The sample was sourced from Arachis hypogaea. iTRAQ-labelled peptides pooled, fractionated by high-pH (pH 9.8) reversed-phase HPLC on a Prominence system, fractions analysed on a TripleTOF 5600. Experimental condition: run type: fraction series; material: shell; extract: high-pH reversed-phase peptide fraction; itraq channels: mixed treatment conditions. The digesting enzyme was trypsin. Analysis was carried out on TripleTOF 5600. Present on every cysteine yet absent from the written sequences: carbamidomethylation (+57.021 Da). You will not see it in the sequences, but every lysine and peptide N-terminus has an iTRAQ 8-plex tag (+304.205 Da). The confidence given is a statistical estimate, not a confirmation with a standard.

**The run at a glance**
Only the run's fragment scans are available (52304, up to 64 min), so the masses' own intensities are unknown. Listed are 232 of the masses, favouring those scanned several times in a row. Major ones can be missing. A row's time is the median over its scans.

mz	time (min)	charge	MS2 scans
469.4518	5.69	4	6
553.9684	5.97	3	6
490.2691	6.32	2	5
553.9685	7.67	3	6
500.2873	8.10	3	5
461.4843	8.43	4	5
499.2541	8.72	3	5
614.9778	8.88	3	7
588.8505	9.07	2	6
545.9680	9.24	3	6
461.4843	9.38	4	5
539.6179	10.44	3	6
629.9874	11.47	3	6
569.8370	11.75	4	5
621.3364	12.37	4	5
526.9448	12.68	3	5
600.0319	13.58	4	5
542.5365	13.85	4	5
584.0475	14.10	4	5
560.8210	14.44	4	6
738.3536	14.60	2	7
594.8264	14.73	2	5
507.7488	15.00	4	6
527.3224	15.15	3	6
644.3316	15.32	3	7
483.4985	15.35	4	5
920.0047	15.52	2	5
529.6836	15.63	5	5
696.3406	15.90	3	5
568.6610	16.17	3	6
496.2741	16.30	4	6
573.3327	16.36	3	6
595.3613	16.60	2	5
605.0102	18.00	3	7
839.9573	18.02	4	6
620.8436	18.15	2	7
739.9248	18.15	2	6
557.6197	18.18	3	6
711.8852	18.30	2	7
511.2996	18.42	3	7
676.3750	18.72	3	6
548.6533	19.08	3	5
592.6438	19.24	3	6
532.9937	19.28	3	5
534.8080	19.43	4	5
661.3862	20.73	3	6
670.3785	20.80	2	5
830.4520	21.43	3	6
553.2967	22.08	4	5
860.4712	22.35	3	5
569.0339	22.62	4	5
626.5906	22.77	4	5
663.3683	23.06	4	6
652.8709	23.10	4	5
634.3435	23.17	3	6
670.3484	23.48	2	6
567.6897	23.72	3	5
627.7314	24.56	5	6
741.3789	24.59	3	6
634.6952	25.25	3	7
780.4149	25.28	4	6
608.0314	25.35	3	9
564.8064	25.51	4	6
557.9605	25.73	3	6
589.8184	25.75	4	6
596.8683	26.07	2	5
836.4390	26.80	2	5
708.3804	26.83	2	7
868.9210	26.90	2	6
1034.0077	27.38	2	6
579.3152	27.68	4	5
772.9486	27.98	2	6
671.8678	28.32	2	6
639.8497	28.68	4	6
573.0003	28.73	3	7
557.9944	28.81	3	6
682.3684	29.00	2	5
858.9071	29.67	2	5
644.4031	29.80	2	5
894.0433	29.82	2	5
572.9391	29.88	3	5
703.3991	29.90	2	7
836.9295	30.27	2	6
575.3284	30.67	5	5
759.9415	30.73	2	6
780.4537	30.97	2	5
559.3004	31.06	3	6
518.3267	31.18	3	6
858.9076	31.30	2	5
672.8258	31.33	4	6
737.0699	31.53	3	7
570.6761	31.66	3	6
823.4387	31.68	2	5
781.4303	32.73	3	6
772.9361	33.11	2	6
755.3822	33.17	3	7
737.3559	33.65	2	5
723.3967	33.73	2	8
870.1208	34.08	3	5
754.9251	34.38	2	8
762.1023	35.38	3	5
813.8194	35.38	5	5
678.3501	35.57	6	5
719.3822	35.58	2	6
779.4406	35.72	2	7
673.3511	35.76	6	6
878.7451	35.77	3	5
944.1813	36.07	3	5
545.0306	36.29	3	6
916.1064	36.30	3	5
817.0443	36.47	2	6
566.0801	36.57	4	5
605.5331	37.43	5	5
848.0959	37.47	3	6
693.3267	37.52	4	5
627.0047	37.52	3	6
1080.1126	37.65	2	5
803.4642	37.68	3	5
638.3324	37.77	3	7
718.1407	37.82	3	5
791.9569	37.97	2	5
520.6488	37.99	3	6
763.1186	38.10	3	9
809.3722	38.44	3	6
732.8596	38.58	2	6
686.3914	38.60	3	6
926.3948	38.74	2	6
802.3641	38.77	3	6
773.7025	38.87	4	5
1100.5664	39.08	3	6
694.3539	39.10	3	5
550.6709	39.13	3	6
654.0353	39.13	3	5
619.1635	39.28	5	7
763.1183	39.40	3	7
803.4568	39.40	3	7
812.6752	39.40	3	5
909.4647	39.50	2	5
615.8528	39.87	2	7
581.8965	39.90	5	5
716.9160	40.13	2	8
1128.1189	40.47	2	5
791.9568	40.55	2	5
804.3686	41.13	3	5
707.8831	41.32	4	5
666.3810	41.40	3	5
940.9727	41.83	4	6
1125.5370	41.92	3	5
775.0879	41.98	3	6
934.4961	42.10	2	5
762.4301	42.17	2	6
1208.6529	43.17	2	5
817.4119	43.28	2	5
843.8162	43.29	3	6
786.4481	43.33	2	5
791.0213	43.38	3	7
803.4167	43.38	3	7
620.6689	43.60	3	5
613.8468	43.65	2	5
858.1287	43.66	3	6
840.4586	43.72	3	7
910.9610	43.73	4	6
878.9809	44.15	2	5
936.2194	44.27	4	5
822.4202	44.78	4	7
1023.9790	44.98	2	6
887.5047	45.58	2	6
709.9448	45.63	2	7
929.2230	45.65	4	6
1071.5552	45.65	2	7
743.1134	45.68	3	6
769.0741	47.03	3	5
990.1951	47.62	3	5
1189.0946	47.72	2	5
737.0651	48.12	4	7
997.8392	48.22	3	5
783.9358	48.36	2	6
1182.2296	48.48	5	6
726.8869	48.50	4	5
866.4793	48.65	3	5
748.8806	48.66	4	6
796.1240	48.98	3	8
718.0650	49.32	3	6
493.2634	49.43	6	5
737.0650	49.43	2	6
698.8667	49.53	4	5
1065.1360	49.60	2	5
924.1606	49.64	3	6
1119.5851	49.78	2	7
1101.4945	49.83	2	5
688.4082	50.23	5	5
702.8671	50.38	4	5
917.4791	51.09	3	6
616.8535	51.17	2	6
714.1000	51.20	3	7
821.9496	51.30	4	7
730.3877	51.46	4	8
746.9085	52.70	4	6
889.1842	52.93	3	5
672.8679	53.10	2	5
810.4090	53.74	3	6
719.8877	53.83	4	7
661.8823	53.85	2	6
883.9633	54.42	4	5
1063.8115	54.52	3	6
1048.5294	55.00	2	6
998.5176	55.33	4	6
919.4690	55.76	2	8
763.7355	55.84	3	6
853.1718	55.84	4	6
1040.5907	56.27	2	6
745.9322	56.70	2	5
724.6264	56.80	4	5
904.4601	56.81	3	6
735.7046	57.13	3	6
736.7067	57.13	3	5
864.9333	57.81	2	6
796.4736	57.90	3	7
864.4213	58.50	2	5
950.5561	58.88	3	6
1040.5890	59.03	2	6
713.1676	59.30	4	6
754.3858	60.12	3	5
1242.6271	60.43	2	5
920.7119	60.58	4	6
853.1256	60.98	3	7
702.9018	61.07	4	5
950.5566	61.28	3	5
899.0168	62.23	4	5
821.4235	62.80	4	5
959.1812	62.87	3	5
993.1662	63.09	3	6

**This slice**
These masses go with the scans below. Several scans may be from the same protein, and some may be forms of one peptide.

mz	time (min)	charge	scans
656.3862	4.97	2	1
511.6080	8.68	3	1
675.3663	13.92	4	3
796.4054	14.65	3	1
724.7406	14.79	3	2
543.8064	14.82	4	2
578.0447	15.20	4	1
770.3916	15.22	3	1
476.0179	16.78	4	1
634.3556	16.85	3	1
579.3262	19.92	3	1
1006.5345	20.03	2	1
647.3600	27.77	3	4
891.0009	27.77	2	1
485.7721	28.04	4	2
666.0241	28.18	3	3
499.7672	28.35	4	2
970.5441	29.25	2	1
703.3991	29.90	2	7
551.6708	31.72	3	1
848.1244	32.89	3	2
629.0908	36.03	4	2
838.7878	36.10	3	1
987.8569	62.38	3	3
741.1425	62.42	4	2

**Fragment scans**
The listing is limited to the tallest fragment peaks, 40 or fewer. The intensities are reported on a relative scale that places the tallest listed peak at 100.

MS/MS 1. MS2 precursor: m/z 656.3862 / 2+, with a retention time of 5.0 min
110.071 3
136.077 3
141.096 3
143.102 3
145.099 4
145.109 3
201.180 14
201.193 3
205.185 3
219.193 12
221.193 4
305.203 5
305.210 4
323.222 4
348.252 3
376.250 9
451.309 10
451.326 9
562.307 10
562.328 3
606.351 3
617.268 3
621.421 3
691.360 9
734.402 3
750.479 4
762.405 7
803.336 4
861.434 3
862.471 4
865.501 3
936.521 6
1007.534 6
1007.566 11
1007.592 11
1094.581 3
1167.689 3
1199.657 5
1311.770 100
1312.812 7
Possible identities:
- AADEAVK: 0.99
Source protein: 2,3-bisphosphoglycerate-independent phosphoglycerate mutase (Ahy_A04g018609, A0A445DE35)
Peak labels: a1 348.252; b1 376.250; y1 451.326; b3 562.307; y3 621.421; b4 691.360; a5 734.402; y4 750.479; b5 762.405; y5 865.501; y6 936.521

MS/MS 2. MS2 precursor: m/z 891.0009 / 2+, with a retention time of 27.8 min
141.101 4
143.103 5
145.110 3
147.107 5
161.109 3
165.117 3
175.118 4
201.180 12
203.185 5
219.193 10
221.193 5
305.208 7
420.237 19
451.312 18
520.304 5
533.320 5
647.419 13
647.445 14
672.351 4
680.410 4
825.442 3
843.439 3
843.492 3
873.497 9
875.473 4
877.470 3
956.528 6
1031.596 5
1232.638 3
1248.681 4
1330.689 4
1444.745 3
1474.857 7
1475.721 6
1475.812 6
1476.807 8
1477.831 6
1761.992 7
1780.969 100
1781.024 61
Possible identities:
- DIFYITGTN[+0.9840]K: 0.95
Source protein: Endoplasmin homolog (Ahy_A07g034704, A0A445CCH7)
Peak labels: cleaved tag 305.208; b1 420.237; y1 451.312; b2 533.320; b4-H2O 825.442; b4 843.439; b5 956.528; y8 1248.681; b9 1330.689

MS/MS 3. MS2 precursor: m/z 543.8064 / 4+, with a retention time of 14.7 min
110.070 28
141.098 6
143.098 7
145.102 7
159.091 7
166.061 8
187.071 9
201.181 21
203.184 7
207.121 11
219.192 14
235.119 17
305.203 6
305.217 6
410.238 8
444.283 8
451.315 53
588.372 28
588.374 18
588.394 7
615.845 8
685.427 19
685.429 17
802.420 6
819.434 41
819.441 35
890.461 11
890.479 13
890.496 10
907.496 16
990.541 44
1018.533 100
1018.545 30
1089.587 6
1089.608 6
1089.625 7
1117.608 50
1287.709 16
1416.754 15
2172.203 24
Possible identities:
- RGWDAQVLGEAPHK: 0.99
Source protein: 2,3-bisphosphoglycerate-independent phosphoglycerate mutase (Ahy_A04g018609, A0A445DE35)
Peak labels: immonium H 110.070; immonium W 159.091; int(DA) 187.071; int(PH) 235.119; y1 451.315; y2 588.374; b8^2+ 615.845; y3 685.429; b4-NH3 802.420; y12-NH3^2+ 819.434; b4 819.441; b5 890.479; a6 990.541; b6 1018.533; a7 1089.608; b7 1117.608; b9 1287.709; b10 1416.754; parent 2172.203

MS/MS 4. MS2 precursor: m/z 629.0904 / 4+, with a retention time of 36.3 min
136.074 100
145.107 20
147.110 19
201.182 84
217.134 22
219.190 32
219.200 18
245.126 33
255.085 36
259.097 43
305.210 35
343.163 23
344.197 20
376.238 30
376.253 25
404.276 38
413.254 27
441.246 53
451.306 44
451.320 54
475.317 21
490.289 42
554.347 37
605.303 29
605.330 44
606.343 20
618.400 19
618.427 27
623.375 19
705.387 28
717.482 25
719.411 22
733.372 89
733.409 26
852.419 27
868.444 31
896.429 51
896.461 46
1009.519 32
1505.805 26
Possible identities:
- ANDQYLPPFVIVDDNGK: 0.90
Source protein: 2,3-bisphosphoglycerate-independent phosphoglycerate mutase (Ahy_A04g018609, A0A445DE35)
Peak labels: immonium Y 136.074; cleaved tag 305.210; int(PFV) 344.197; b1 376.253; int(PPFV) 441.246; y1 451.320; b2 490.289; b3 605.330; y4-H2O 719.411; b4 733.372; y5 852.419; a5 868.444; b5 896.429; b6 1009.519

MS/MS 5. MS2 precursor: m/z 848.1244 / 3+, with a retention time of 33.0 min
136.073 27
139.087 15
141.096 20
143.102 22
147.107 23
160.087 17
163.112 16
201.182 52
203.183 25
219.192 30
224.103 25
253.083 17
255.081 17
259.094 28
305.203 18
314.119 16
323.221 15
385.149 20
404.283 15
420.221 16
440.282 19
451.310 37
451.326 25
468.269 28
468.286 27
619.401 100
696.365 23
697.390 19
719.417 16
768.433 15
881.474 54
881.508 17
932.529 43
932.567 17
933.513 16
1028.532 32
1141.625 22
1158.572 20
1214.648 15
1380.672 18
Possible identities:
- YIDANFEGPSLVPTDPAK: 0.90
Source protein: glutathione transferase (Ahy_A02g008021, A0A445EDT6)
Peak labels: immonium Y 136.073; a1 440.282; y1 451.310; b1 468.269; y3 619.401; b5 881.474; y6 932.529; b6 1028.532; b10-H2O 1380.672

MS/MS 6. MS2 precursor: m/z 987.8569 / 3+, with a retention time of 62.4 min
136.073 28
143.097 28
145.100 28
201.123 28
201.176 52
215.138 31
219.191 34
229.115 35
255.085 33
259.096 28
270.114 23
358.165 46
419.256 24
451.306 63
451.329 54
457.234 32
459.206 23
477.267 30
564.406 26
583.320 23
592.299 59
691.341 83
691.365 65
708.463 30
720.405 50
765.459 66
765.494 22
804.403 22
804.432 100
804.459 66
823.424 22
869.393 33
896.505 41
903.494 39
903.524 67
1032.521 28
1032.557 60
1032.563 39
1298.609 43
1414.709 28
Possible identities:
- GDDVIVELDATLEDLYMGGSLK: 0.90
Source protein: DnaJ protein ERDJ3B (Ahy_B09g095314, A0A444XE94)
Peak labels: immonium Y 136.073; int(ELD) 358.165; y1 451.329; int(VELD) 457.234; b2 477.267; y2 564.406; b3 592.299; b4 691.365; y4 708.463; y5 765.494; b5 804.432; y6 896.505; b6 903.494; b7 1032.557; b11-H2O 1414.709

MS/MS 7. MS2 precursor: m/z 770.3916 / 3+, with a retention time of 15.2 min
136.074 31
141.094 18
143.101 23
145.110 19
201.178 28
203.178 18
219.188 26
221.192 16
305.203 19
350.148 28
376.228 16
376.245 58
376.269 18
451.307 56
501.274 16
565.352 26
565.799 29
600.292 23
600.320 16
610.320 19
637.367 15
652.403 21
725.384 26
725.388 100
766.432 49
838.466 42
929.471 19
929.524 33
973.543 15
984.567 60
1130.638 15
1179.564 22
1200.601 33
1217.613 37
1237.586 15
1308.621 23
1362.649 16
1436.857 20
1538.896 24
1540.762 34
Possible identities:
- APHDLYESYYNSNK: 0.99
Source protein: Endoplasmin homolog (Ahy_A07g034704, A0A445CCH7)
Peak labels: immonium Y 136.074; b1 376.245; b6^2+ 501.274; y2 565.352; b7^2+ 565.799; b8-H2O^2+ 600.292; y3 652.403; b4 725.388; y4 766.432; b5 838.466; b8 1217.613; y8 1308.621; b9-H2O 1362.649

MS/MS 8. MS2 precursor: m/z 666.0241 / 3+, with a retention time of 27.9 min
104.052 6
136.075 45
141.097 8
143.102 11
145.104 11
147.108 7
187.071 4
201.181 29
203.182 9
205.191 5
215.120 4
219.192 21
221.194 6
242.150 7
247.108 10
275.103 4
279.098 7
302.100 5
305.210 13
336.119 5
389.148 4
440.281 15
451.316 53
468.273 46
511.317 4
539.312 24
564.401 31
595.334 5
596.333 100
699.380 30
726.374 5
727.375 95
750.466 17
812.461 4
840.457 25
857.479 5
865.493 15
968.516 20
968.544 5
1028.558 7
Possible identities:
- YAGMLQYDGELK: 0.99
Source protein: 2,3-bisphosphoglycerate-independent phosphoglycerate mutase (Ahy_A04g018609, A0A445DE35)
Peak labels: immonium M 104.052; immonium Y 136.075; int(GE) 187.071; int(LQ) 242.150; int(YD) 279.098; int(DGE) 302.100; cleaved tag 305.210; int(YDG) 336.119; a1 440.281; y1 451.316; b1 468.273; a2 511.317; b2 539.312; y2 564.401; b3 596.333; a4 699.380; b4 727.375; y4 750.466; a5 812.461; b5 840.457; y5 865.493; b6 968.516; y6 1028.558

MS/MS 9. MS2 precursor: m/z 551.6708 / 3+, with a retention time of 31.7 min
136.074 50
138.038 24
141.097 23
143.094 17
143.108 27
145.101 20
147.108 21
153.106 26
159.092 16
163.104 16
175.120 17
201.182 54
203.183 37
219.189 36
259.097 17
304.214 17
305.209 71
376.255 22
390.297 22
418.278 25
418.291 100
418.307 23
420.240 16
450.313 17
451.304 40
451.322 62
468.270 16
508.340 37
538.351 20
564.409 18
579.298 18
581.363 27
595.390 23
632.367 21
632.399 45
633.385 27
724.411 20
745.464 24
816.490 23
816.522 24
Possible identities:
- LVDLALESGK: 0.99
Source protein: 2,3-bisphosphoglycerate-independent phosphoglycerate mutase (Ahy_A04g018609, A0A445DE35)
Peak labels: a1 390.297; b1 418.291; y1 451.322; y2 508.340; b3 632.399; y4 724.411; b4 745.464; b5 816.522

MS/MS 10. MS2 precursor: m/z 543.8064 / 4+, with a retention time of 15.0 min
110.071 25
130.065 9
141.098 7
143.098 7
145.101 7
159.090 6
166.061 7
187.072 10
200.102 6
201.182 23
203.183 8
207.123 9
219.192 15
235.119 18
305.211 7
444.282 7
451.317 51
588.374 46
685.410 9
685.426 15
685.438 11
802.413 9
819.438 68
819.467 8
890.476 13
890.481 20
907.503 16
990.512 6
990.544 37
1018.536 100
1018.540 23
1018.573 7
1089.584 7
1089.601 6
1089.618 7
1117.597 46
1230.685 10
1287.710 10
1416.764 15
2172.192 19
The same precursor as scan 3 and at about the same time. Recurring here: that scan's b5, b6, b7, b9, b10, y1, y2 and y3.
Possible identities:
- RGWDAQVLGEAPHK: 0.99
Source protein: 2,3-bisphosphoglycerate-independent phosphoglycerate mutase (Ahy_A04g018609, A0A445DE35)
Peak labels: immonium H 110.071; immonium W 159.090; int(DA) 187.072; int(AQ) 200.102; int(PH-CO) 207.123; int(PH) 235.119; cleaved tag 305.211; y1 451.317; y2 588.374; y3 685.426; b4-NH3 802.413; b4 819.438; b5 890.481; a6 990.544; b6 1018.536; a7 1089.601; b7 1117.597; b8 1230.685; b9 1287.710; b10 1416.764

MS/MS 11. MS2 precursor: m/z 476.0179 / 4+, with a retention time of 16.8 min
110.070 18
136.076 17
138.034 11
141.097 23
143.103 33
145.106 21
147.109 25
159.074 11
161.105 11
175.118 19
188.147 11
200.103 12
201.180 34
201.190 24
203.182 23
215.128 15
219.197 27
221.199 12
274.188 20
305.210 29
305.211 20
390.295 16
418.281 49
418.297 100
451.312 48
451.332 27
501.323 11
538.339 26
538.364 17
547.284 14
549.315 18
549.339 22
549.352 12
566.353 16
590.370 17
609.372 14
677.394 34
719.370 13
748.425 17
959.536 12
Possible identities:
- IMQAQTLSDASK: 0.90
Source protein: Endoplasmin homolog (Ahy_A07g034704, A0A445CCH7)
Peak labels: cleaved tag 305.211; a1 390.295; b1 418.297; y1 451.312; b2 549.339; b3 677.394; b4 748.425; b6-H2O 959.536

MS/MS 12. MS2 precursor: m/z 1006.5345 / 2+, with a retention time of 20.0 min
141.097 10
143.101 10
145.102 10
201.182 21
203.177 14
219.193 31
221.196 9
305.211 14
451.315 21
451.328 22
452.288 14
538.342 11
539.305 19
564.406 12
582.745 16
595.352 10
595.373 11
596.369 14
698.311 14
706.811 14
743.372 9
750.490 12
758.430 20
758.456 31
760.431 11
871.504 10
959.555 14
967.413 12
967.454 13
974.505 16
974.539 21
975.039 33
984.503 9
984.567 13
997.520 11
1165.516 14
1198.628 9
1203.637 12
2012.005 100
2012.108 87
Against scan 8, this peptide measures about 16.00 Da heavier. Recurring here: scan 8's b2, y1 and y2. Shifted by that mass: scan 8's b4 to 743.372, b6 to 984.503.
Possible identities:
- YAGM[+15.9949]LQYDGELK: 0.90
Source protein: 2,3-bisphosphoglycerate-independent phosphoglycerate mutase (Ahy_A04g018609, A0A445DE35)
Peak labels: cleaved tag 305.211; y1 451.315; b2 539.305; y2 564.406; b4 743.372; b6 984.503; parent-H2O^2+ 997.520

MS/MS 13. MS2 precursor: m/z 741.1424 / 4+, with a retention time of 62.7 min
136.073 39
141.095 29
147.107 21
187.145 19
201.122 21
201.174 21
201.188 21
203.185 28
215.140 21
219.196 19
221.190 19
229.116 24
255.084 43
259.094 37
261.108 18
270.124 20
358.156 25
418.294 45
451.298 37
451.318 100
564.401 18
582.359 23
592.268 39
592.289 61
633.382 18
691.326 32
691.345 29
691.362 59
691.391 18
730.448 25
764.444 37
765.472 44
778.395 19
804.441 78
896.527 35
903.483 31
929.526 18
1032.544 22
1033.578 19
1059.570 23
Same neutral mass as scan 6, at another charge and at about the same time. Recurring here: that scan's b3, b4, b5, b7, y1 and y2.
Possible identities:
- GDDVIVELDATLEDLYMGGSLK: 0.90
Source protein: DnaJ protein ERDJ3B (Ahy_B09g095314, A0A444XE94)
Peak labels: immonium Y 136.073; y1 451.318; y2 564.401; b3 592.289; b4 691.362; y5 765.472; b5 804.441; y6 896.527; b7 1032.544; y7 1059.570

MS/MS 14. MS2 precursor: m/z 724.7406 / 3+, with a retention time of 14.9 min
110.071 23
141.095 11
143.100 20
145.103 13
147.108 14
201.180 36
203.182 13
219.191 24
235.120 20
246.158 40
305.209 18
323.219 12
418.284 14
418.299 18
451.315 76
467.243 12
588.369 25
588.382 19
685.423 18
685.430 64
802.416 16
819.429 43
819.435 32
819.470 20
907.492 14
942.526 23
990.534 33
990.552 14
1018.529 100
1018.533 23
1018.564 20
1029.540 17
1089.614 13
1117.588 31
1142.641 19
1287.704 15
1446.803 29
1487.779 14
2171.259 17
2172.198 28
The same neutral mass as scan 3, at another charge and at about the same time. The peaks in common include scan 3's b4, b6, b7, b9, y1, y2 and y3.
Possible identities:
- RGWDAQVLGEAPHK: 0.99
Source protein: 2,3-bisphosphoglycerate-independent phosphoglycerate mutase (Ahy_A04g018609, A0A445DE35)
Peak labels: immonium H 110.071; cleaved tag 305.209; y1 451.315; y2 588.369; y3 685.430; b4-NH3 802.416; y12-NH3^2+ 819.429; b4 819.435; y6 942.526; a6 990.534; b6 1018.533; b7 1117.588; b9 1287.704; b11 1487.779; parent 2172.198

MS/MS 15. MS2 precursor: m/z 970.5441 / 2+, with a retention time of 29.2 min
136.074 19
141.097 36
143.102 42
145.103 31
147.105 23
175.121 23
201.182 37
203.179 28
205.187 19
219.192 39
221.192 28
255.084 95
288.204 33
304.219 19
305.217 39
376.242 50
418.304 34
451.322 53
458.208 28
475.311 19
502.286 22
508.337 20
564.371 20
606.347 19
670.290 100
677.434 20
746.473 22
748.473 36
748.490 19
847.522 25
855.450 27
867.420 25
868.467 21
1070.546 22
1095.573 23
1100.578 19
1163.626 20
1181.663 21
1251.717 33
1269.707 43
Possible identities:
- AVMQAAQEVAEGK: 0.90
Source protein: fumarate hydratase (Ahy_B01g053249, A0A445ARD2)
Peak labels: b1 376.242; y1 451.322; b2 475.311; y2 508.337; b3 606.347

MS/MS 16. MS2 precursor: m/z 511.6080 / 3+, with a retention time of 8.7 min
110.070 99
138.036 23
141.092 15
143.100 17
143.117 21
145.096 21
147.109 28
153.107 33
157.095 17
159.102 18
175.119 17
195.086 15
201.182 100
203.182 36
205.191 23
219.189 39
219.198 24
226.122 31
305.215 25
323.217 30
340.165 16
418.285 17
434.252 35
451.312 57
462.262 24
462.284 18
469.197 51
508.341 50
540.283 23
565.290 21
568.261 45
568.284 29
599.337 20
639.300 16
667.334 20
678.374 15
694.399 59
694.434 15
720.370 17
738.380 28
Possible identities:
- EMLQQHSSLR: 0.99
Source protein: Endoplasmin homolog (Ahy_A07g034704, A0A445CCH7)
Peak labels: immonium H 110.070; y1 175.119; b1 434.252; y4 462.262; b2 565.290; b3 678.374

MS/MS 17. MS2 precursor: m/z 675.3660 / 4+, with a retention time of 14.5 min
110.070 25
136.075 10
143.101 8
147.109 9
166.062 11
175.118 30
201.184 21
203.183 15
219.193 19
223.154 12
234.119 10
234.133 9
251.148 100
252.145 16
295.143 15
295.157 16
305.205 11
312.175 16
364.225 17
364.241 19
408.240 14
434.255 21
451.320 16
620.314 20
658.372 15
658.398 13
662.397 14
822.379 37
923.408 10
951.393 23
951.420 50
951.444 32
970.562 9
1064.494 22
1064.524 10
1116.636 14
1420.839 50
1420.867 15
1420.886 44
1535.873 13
Possible identities:
- EADSDELVDPPKVEDK: 0.99
Source protein: Endoplasmin homolog (Ahy_A07g034704, A0A445CCH7)
Peak labels: b1 434.255; y1 451.320; b3 620.314; y6^2+ 662.397; b5 822.379; b6 951.420; b7 1064.494; y7 1420.867; y8 1535.873

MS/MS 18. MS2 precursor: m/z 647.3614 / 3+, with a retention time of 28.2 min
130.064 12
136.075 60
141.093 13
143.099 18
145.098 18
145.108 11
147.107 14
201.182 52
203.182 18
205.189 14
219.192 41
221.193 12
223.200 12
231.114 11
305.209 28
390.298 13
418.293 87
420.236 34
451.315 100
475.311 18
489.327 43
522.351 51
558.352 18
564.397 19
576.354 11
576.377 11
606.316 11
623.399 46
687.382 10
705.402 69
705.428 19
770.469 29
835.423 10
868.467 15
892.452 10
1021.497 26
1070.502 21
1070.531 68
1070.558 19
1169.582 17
Possible identities:
- IASEYSDVFTAK at M+1: 0.90
Source protein: Cytosol aminopeptidase domain-containing protein (Ahy_A01g001368, A0A445EN18)
Peak labels: immonium Y 136.075; cleaved tag 305.209; a1 390.298; b1 418.293; y1 451.315; b2 489.327; y2 522.351; b3-H2O 558.352; y3 623.399; b4 705.402; y4 770.469; b5 868.467; b7 1070.531; b8 1169.582

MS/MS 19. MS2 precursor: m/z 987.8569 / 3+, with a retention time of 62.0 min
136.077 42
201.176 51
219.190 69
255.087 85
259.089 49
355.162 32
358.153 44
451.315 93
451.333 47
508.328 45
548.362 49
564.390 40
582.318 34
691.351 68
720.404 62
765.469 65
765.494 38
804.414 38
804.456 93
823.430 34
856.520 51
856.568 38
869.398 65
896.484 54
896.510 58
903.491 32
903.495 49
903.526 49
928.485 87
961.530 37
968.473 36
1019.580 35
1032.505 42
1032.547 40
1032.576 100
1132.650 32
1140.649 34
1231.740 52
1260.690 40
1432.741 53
Same precursor as scan 6 and at about the same time. Recurring here: scan 6's b4, b6, b7 and y6.
Possible identities:
- GDDVIVELDATLEDLYMGGSLK: 0.90
Source protein: DnaJ protein ERDJ3B (Ahy_B09g095314, A0A444XE94)
Peak labels: immonium Y 136.077; y1 451.315; y2 564.390; b4 691.351; y5 765.469; y6 896.510; b6 903.495; b7 1032.547; b11 1432.741

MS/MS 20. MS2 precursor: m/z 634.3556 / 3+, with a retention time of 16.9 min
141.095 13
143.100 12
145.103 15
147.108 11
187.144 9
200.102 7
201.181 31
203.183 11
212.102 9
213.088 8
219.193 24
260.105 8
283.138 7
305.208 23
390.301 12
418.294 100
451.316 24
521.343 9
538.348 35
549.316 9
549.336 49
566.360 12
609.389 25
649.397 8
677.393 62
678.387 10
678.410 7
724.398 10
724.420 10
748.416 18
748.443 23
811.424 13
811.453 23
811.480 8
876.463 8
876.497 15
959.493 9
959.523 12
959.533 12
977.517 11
The same neutral mass as scan 11, in a different charge state and at about the same time. Shared peaks include scan 11's b1, b2, b3, b4 and y1.
Possible identities:
- IMQAQTLSDASK: 0.99
Source protein: Endoplasmin homolog (Ahy_A07g034704, A0A445CCH7)
Peak labels: int(QA) 200.102; int(MQ) 260.105; a1 390.301; b1 418.294; y1 451.316; a2 521.343; y2 538.348; b2 549.336; y3 609.389; a3 649.397; b3 677.393; y4 724.420; b4 748.443; y5 811.453; b5 876.497; b6-H2O 959.533

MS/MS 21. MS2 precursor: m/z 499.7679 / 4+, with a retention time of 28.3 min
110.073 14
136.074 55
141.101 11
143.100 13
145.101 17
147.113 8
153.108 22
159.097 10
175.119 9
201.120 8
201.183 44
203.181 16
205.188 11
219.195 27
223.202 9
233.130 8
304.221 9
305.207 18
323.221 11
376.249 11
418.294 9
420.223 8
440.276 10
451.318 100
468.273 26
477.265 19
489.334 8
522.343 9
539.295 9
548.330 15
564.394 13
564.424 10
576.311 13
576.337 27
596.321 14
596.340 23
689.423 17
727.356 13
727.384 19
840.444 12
The same neutral mass as scan 8, in a different charge state and at about the same time. Shared peaks include scan 8's b1, b3, b4, b5, y1 and y2.
Possible identities:
- YAGMLQYDGELK: 0.99
Source protein: 2,3-bisphosphoglycerate-independent phosphoglycerate mutase (Ahy_A04g018609, A0A445DE35)
Peak labels: immonium Y 136.074; a1 440.276; y1 451.318; b1 468.273; y2 564.394; b3 596.340; b4 727.384; b5 840.444

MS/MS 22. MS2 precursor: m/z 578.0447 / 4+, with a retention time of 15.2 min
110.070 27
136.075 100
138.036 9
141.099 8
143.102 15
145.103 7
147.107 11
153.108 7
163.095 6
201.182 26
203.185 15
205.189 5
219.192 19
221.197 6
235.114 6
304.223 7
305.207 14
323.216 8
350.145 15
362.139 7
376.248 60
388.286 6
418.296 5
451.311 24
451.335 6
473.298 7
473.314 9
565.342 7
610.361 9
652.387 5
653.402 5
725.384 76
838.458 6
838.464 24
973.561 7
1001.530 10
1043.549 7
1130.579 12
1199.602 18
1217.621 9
Same neutral mass as scan 7, at another charge and at about the same time. Recurring here: scan 7's b1, b4, b5, b8 and y3.
Possible identities:
- APHDLYESYYNSNK: 0.99
Source protein: Endoplasmin homolog (Ahy_A07g034704, A0A445CCH7)
Peak labels: immonium H 110.070; immonium Y 136.075; int(PHD) 350.145; b1 376.248; y1 451.311; b2 473.298; b3 610.361; y3 652.387; b4 725.384; b5 838.464; b6 1001.530; b7 1130.579; b8-H2O 1199.602; b8 1217.621

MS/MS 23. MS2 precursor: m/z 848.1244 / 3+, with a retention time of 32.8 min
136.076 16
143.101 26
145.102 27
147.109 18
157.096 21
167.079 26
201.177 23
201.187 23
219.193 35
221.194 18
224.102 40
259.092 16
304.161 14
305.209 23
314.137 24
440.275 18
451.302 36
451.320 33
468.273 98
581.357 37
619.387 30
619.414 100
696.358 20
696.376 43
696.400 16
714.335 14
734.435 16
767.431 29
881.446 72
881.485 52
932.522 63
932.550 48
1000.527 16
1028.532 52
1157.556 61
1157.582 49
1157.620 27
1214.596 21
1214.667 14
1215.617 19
The same precursor as scan 5 and at about the same time. Shared peaks include that scan's b1, b6, y1, y3 and y6.
Possible identities:
- YIDANFEGPSLVPTDPAK: 0.99
Source protein: glutathione transferase (Ahy_A02g008021, A0A445EDT6)
Peak labels: immonium Y 136.076; a1 440.275; y1 451.320; b1 468.273; b2 581.357; y3 619.414; b3 696.376; y4 734.435; b4 767.431; y6 932.522; b6 1028.532; b7 1157.582; b8 1214.596

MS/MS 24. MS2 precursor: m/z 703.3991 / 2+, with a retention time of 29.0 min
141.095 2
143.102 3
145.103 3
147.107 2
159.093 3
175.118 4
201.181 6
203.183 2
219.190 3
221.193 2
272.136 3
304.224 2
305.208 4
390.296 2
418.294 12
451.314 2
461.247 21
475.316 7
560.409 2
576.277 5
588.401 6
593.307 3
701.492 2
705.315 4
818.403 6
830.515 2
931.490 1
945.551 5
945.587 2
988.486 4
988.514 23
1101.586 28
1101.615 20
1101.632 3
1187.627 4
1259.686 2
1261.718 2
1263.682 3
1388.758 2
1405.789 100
Possible identities:
- LGIIEDATNR: 0.99
Source protein: Endoplasmin homolog (Ahy_A07g034704, A0A445CCH7)
Peak labels: y1 175.118; y2-NH3 272.136; a1 390.296; b1 418.294; y4 461.247; b2 475.316; a3 560.409; y5 576.277; b3 588.401; b4 701.492; y6 705.315; y7 818.403; b5 830.515; y8 931.490; b6 945.551; y9 988.514; parent 1405.789

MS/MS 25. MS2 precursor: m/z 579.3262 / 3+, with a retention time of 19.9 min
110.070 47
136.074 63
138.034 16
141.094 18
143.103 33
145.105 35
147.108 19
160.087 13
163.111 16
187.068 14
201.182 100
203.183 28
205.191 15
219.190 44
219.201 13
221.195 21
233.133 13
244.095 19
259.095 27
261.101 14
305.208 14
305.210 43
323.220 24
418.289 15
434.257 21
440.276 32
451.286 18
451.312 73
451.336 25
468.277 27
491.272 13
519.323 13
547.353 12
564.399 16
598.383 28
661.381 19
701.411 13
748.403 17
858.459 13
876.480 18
Possible identities:
- IENSQYVFK: 0.90
Source protein: Transmembrane 9 superfamily member (Ahy_A06g030568, A0A445CWN8)
Peak labels: immonium Y 136.074; cleaved tag 305.210; b1 418.289; y1 451.312; y2 598.383; b3 661.381; b4 748.403; b5-H2O 858.459; b5 876.480

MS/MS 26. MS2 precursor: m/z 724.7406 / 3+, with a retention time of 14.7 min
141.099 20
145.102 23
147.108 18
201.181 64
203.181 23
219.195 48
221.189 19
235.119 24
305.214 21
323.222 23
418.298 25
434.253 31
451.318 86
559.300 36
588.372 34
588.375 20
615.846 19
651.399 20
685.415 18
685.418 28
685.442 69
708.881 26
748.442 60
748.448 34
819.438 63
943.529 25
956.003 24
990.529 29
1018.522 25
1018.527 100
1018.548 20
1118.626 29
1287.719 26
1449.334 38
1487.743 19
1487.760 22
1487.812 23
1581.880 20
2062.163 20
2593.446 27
The same precursor as scan 14 and at about the same time. Recurring here: scan 14's b4, b6, b9, y1, y2 and y3.
Possible identities:
- RGWDAQVLGEAPHK: 0.99
Source protein: 2,3-bisphosphoglycerate-independent phosphoglycerate mutase (Ahy_A04g018609, A0A445DE35)
Peak labels: cleaved tag 305.214; y5-H2O^2+ 434.253; y1 451.318; b7^2+ 559.300; y2 588.375; b8^2+ 615.846; y3 685.418; b10^2+ 708.881; b4 819.438; b6 1018.527; b9 1287.719; b11 1487.812

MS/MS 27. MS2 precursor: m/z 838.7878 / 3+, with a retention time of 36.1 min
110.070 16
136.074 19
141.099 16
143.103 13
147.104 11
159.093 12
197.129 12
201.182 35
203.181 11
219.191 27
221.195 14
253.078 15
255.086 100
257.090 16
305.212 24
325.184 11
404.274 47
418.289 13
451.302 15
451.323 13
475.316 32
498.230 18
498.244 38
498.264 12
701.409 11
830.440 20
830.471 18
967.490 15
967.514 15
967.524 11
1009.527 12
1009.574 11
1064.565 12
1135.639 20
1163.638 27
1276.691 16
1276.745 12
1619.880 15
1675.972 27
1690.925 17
Possible identities:
- ANDQYLPPFVIVDDNGK at M+1: 0.40
Source protein: 2,3-bisphosphoglycerate-independent phosphoglycerate mutase (Ahy_A04g018609, A0A445DE35), if the peptide is right
Peak labels: immonium Y 136.074; cleaved tag 305.212; y1 451.323; b6 1009.527; y8 1163.638

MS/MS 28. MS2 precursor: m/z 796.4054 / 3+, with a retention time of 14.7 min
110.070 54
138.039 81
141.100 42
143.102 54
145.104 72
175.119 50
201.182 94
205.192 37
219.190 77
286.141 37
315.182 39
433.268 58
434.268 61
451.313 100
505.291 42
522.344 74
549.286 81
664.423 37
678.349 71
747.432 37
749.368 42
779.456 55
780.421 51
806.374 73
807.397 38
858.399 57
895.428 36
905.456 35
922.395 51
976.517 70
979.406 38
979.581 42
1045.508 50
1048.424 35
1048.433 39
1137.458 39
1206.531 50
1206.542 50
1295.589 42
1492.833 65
Possible identities:
- EN[+0.9840]EEN[+0.9840]GSASALTVDAAAK: 0.85
Source protein: spermidine synthase (Ahy_A05g025310, A0A445D8G8)
Peak labels: int(VDA) 286.141; y1 451.313; b2 549.286; y4 664.423; y5 779.456; b5 922.395; b6 979.406; y7 979.581; b7-H2O 1048.433

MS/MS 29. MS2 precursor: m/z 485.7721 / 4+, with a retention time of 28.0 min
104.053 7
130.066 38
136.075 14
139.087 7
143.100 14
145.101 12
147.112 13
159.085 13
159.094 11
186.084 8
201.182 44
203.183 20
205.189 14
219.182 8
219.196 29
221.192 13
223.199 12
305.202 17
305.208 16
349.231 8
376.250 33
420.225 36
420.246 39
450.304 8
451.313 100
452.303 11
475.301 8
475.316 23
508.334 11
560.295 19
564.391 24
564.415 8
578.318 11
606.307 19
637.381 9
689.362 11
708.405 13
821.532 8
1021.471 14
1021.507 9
Same neutral mass as scan 15, at another charge. Recurring here: scan 15's b1, b2, y1 and y2.
Possible identities:
- AVMQAAQEVAEGK: 0.99
Source protein: fumarate hydratase (Ahy_B01g053249, A0A445ARD2)
Peak labels: immonium M 104.053; cleaved tag 305.208; b1 376.250; y1 451.313; b2 475.316; y2 508.334; y3 637.381; y4 708.405

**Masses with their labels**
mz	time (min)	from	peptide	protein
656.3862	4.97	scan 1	AADEAVK	2,3-bisphosphoglycerate-independent phosphoglycerate mutase (A0A445DE35)
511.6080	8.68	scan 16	EMLQQHSSLR	Endoplasmin homolog (A0A445CCH7)
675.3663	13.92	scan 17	EADSDELVDPPKVEDK	Endoplasmin homolog (A0A445CCH7)
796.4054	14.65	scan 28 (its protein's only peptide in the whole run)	EN[+0.9840]EEN[+0.9840]GSASALTVDAAAK	spermidine synthase (A0A445D8G8) (rests on one peptide)
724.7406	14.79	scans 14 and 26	RGWDAQVLGEAPHK	2,3-bisphosphoglycerate-independent phosphoglycerate mutase (A0A445DE35)
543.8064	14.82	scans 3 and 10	RGWDAQVLGEAPHK	2,3-bisphosphoglycerate-independent phosphoglycerate mutase (A0A445DE35)
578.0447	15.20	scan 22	APHDLYESYYNSNK	Endoplasmin homolog (A0A445CCH7)
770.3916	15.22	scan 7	APHDLYESYYNSNK	Endoplasmin homolog (A0A445CCH7)
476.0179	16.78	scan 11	IMQAQTLSDASK	Endoplasmin homolog (A0A445CCH7)
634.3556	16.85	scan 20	IMQAQTLSDASK	Endoplasmin homolog (A0A445CCH7)
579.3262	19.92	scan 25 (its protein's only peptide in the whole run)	IENSQYVFK	Transmembrane 9 superfamily member (A0A445CWN8) (rests on one peptide)
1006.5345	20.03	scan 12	YAGM[+15.9949]LQYDGELK	2,3-bisphosphoglycerate-independent phosphoglycerate mutase (A0A445DE35)
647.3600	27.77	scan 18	IASEYSDVFTAK at M+1	Cytosol aminopeptidase domain-containing protein (A0A445EN18)
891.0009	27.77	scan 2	DIFYITGTN[+0.9840]K	Endoplasmin homolog (A0A445CCH7)
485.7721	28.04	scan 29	AVMQAAQEVAEGK	fumarate hydratase (A0A445ARD2)
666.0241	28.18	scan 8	YAGMLQYDGELK	2,3-bisphosphoglycerate-independent phosphoglycerate mutase (A0A445DE35)
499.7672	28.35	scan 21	YAGMLQYDGELK	2,3-bisphosphoglycerate-independent phosphoglycerate mutase (A0A445DE35)
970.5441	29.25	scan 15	AVMQAAQEVAEGK	fumarate hydratase (A0A445ARD2)
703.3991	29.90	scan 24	LGIIEDATNR	Endoplasmin homolog (A0A445CCH7)
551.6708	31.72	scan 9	LVDLALESGK	2,3-bisphosphoglycerate-independent phosphoglycerate mutase (A0A445DE35)
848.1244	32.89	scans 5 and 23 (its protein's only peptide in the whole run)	YIDANFEGPSLVPTDPAK	glutathione transferase (A0A445EDT6) (rests on one peptide)
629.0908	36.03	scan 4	ANDQYLPPFVIVDDNGK	2,3-bisphosphoglycerate-independent phosphoglycerate mutase (A0A445DE35)
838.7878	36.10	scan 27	ANDQYLPPFVIVDDNGK at M+1 (only a guess)	2,3-bisphosphoglycerate-independent phosphoglycerate mutase (A0A445DE35), if the peptide is right
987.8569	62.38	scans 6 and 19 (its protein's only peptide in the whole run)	GDDVIVELDATLEDLYMGGSLK	DnaJ protein ERDJ3B (A0A444XE94) (rests on one peptide)
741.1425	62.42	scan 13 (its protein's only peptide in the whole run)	GDDVIVELDATLEDLYMGGSLK	DnaJ protein ERDJ3B (A0A444XE94) (rests on one peptide)

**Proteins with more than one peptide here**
- Scans 1, 3, 4, 8, 9, 10, 12, 14, 21 and 26: 5 peptides of 2,3-bisphosphoglycerate-independent phosphoglycerate mutase (Ahy_A04g018609, A0A445DE35). These scans cover residues 101-110, 224-237, 254-270, 316-327 and 448-454 of its 560 residues. Scan 27 may belong here too.
- Scans 2, 7, 11, 16, 17, 20, 22 and 24: 6 peptides of Endoplasmin homolog (Ahy_A07g034704, A0A445CCH7). These scans cover residues 31-46, 399-412, 455-464, 522-531, 565-574 and 685-696 of its 805 residues.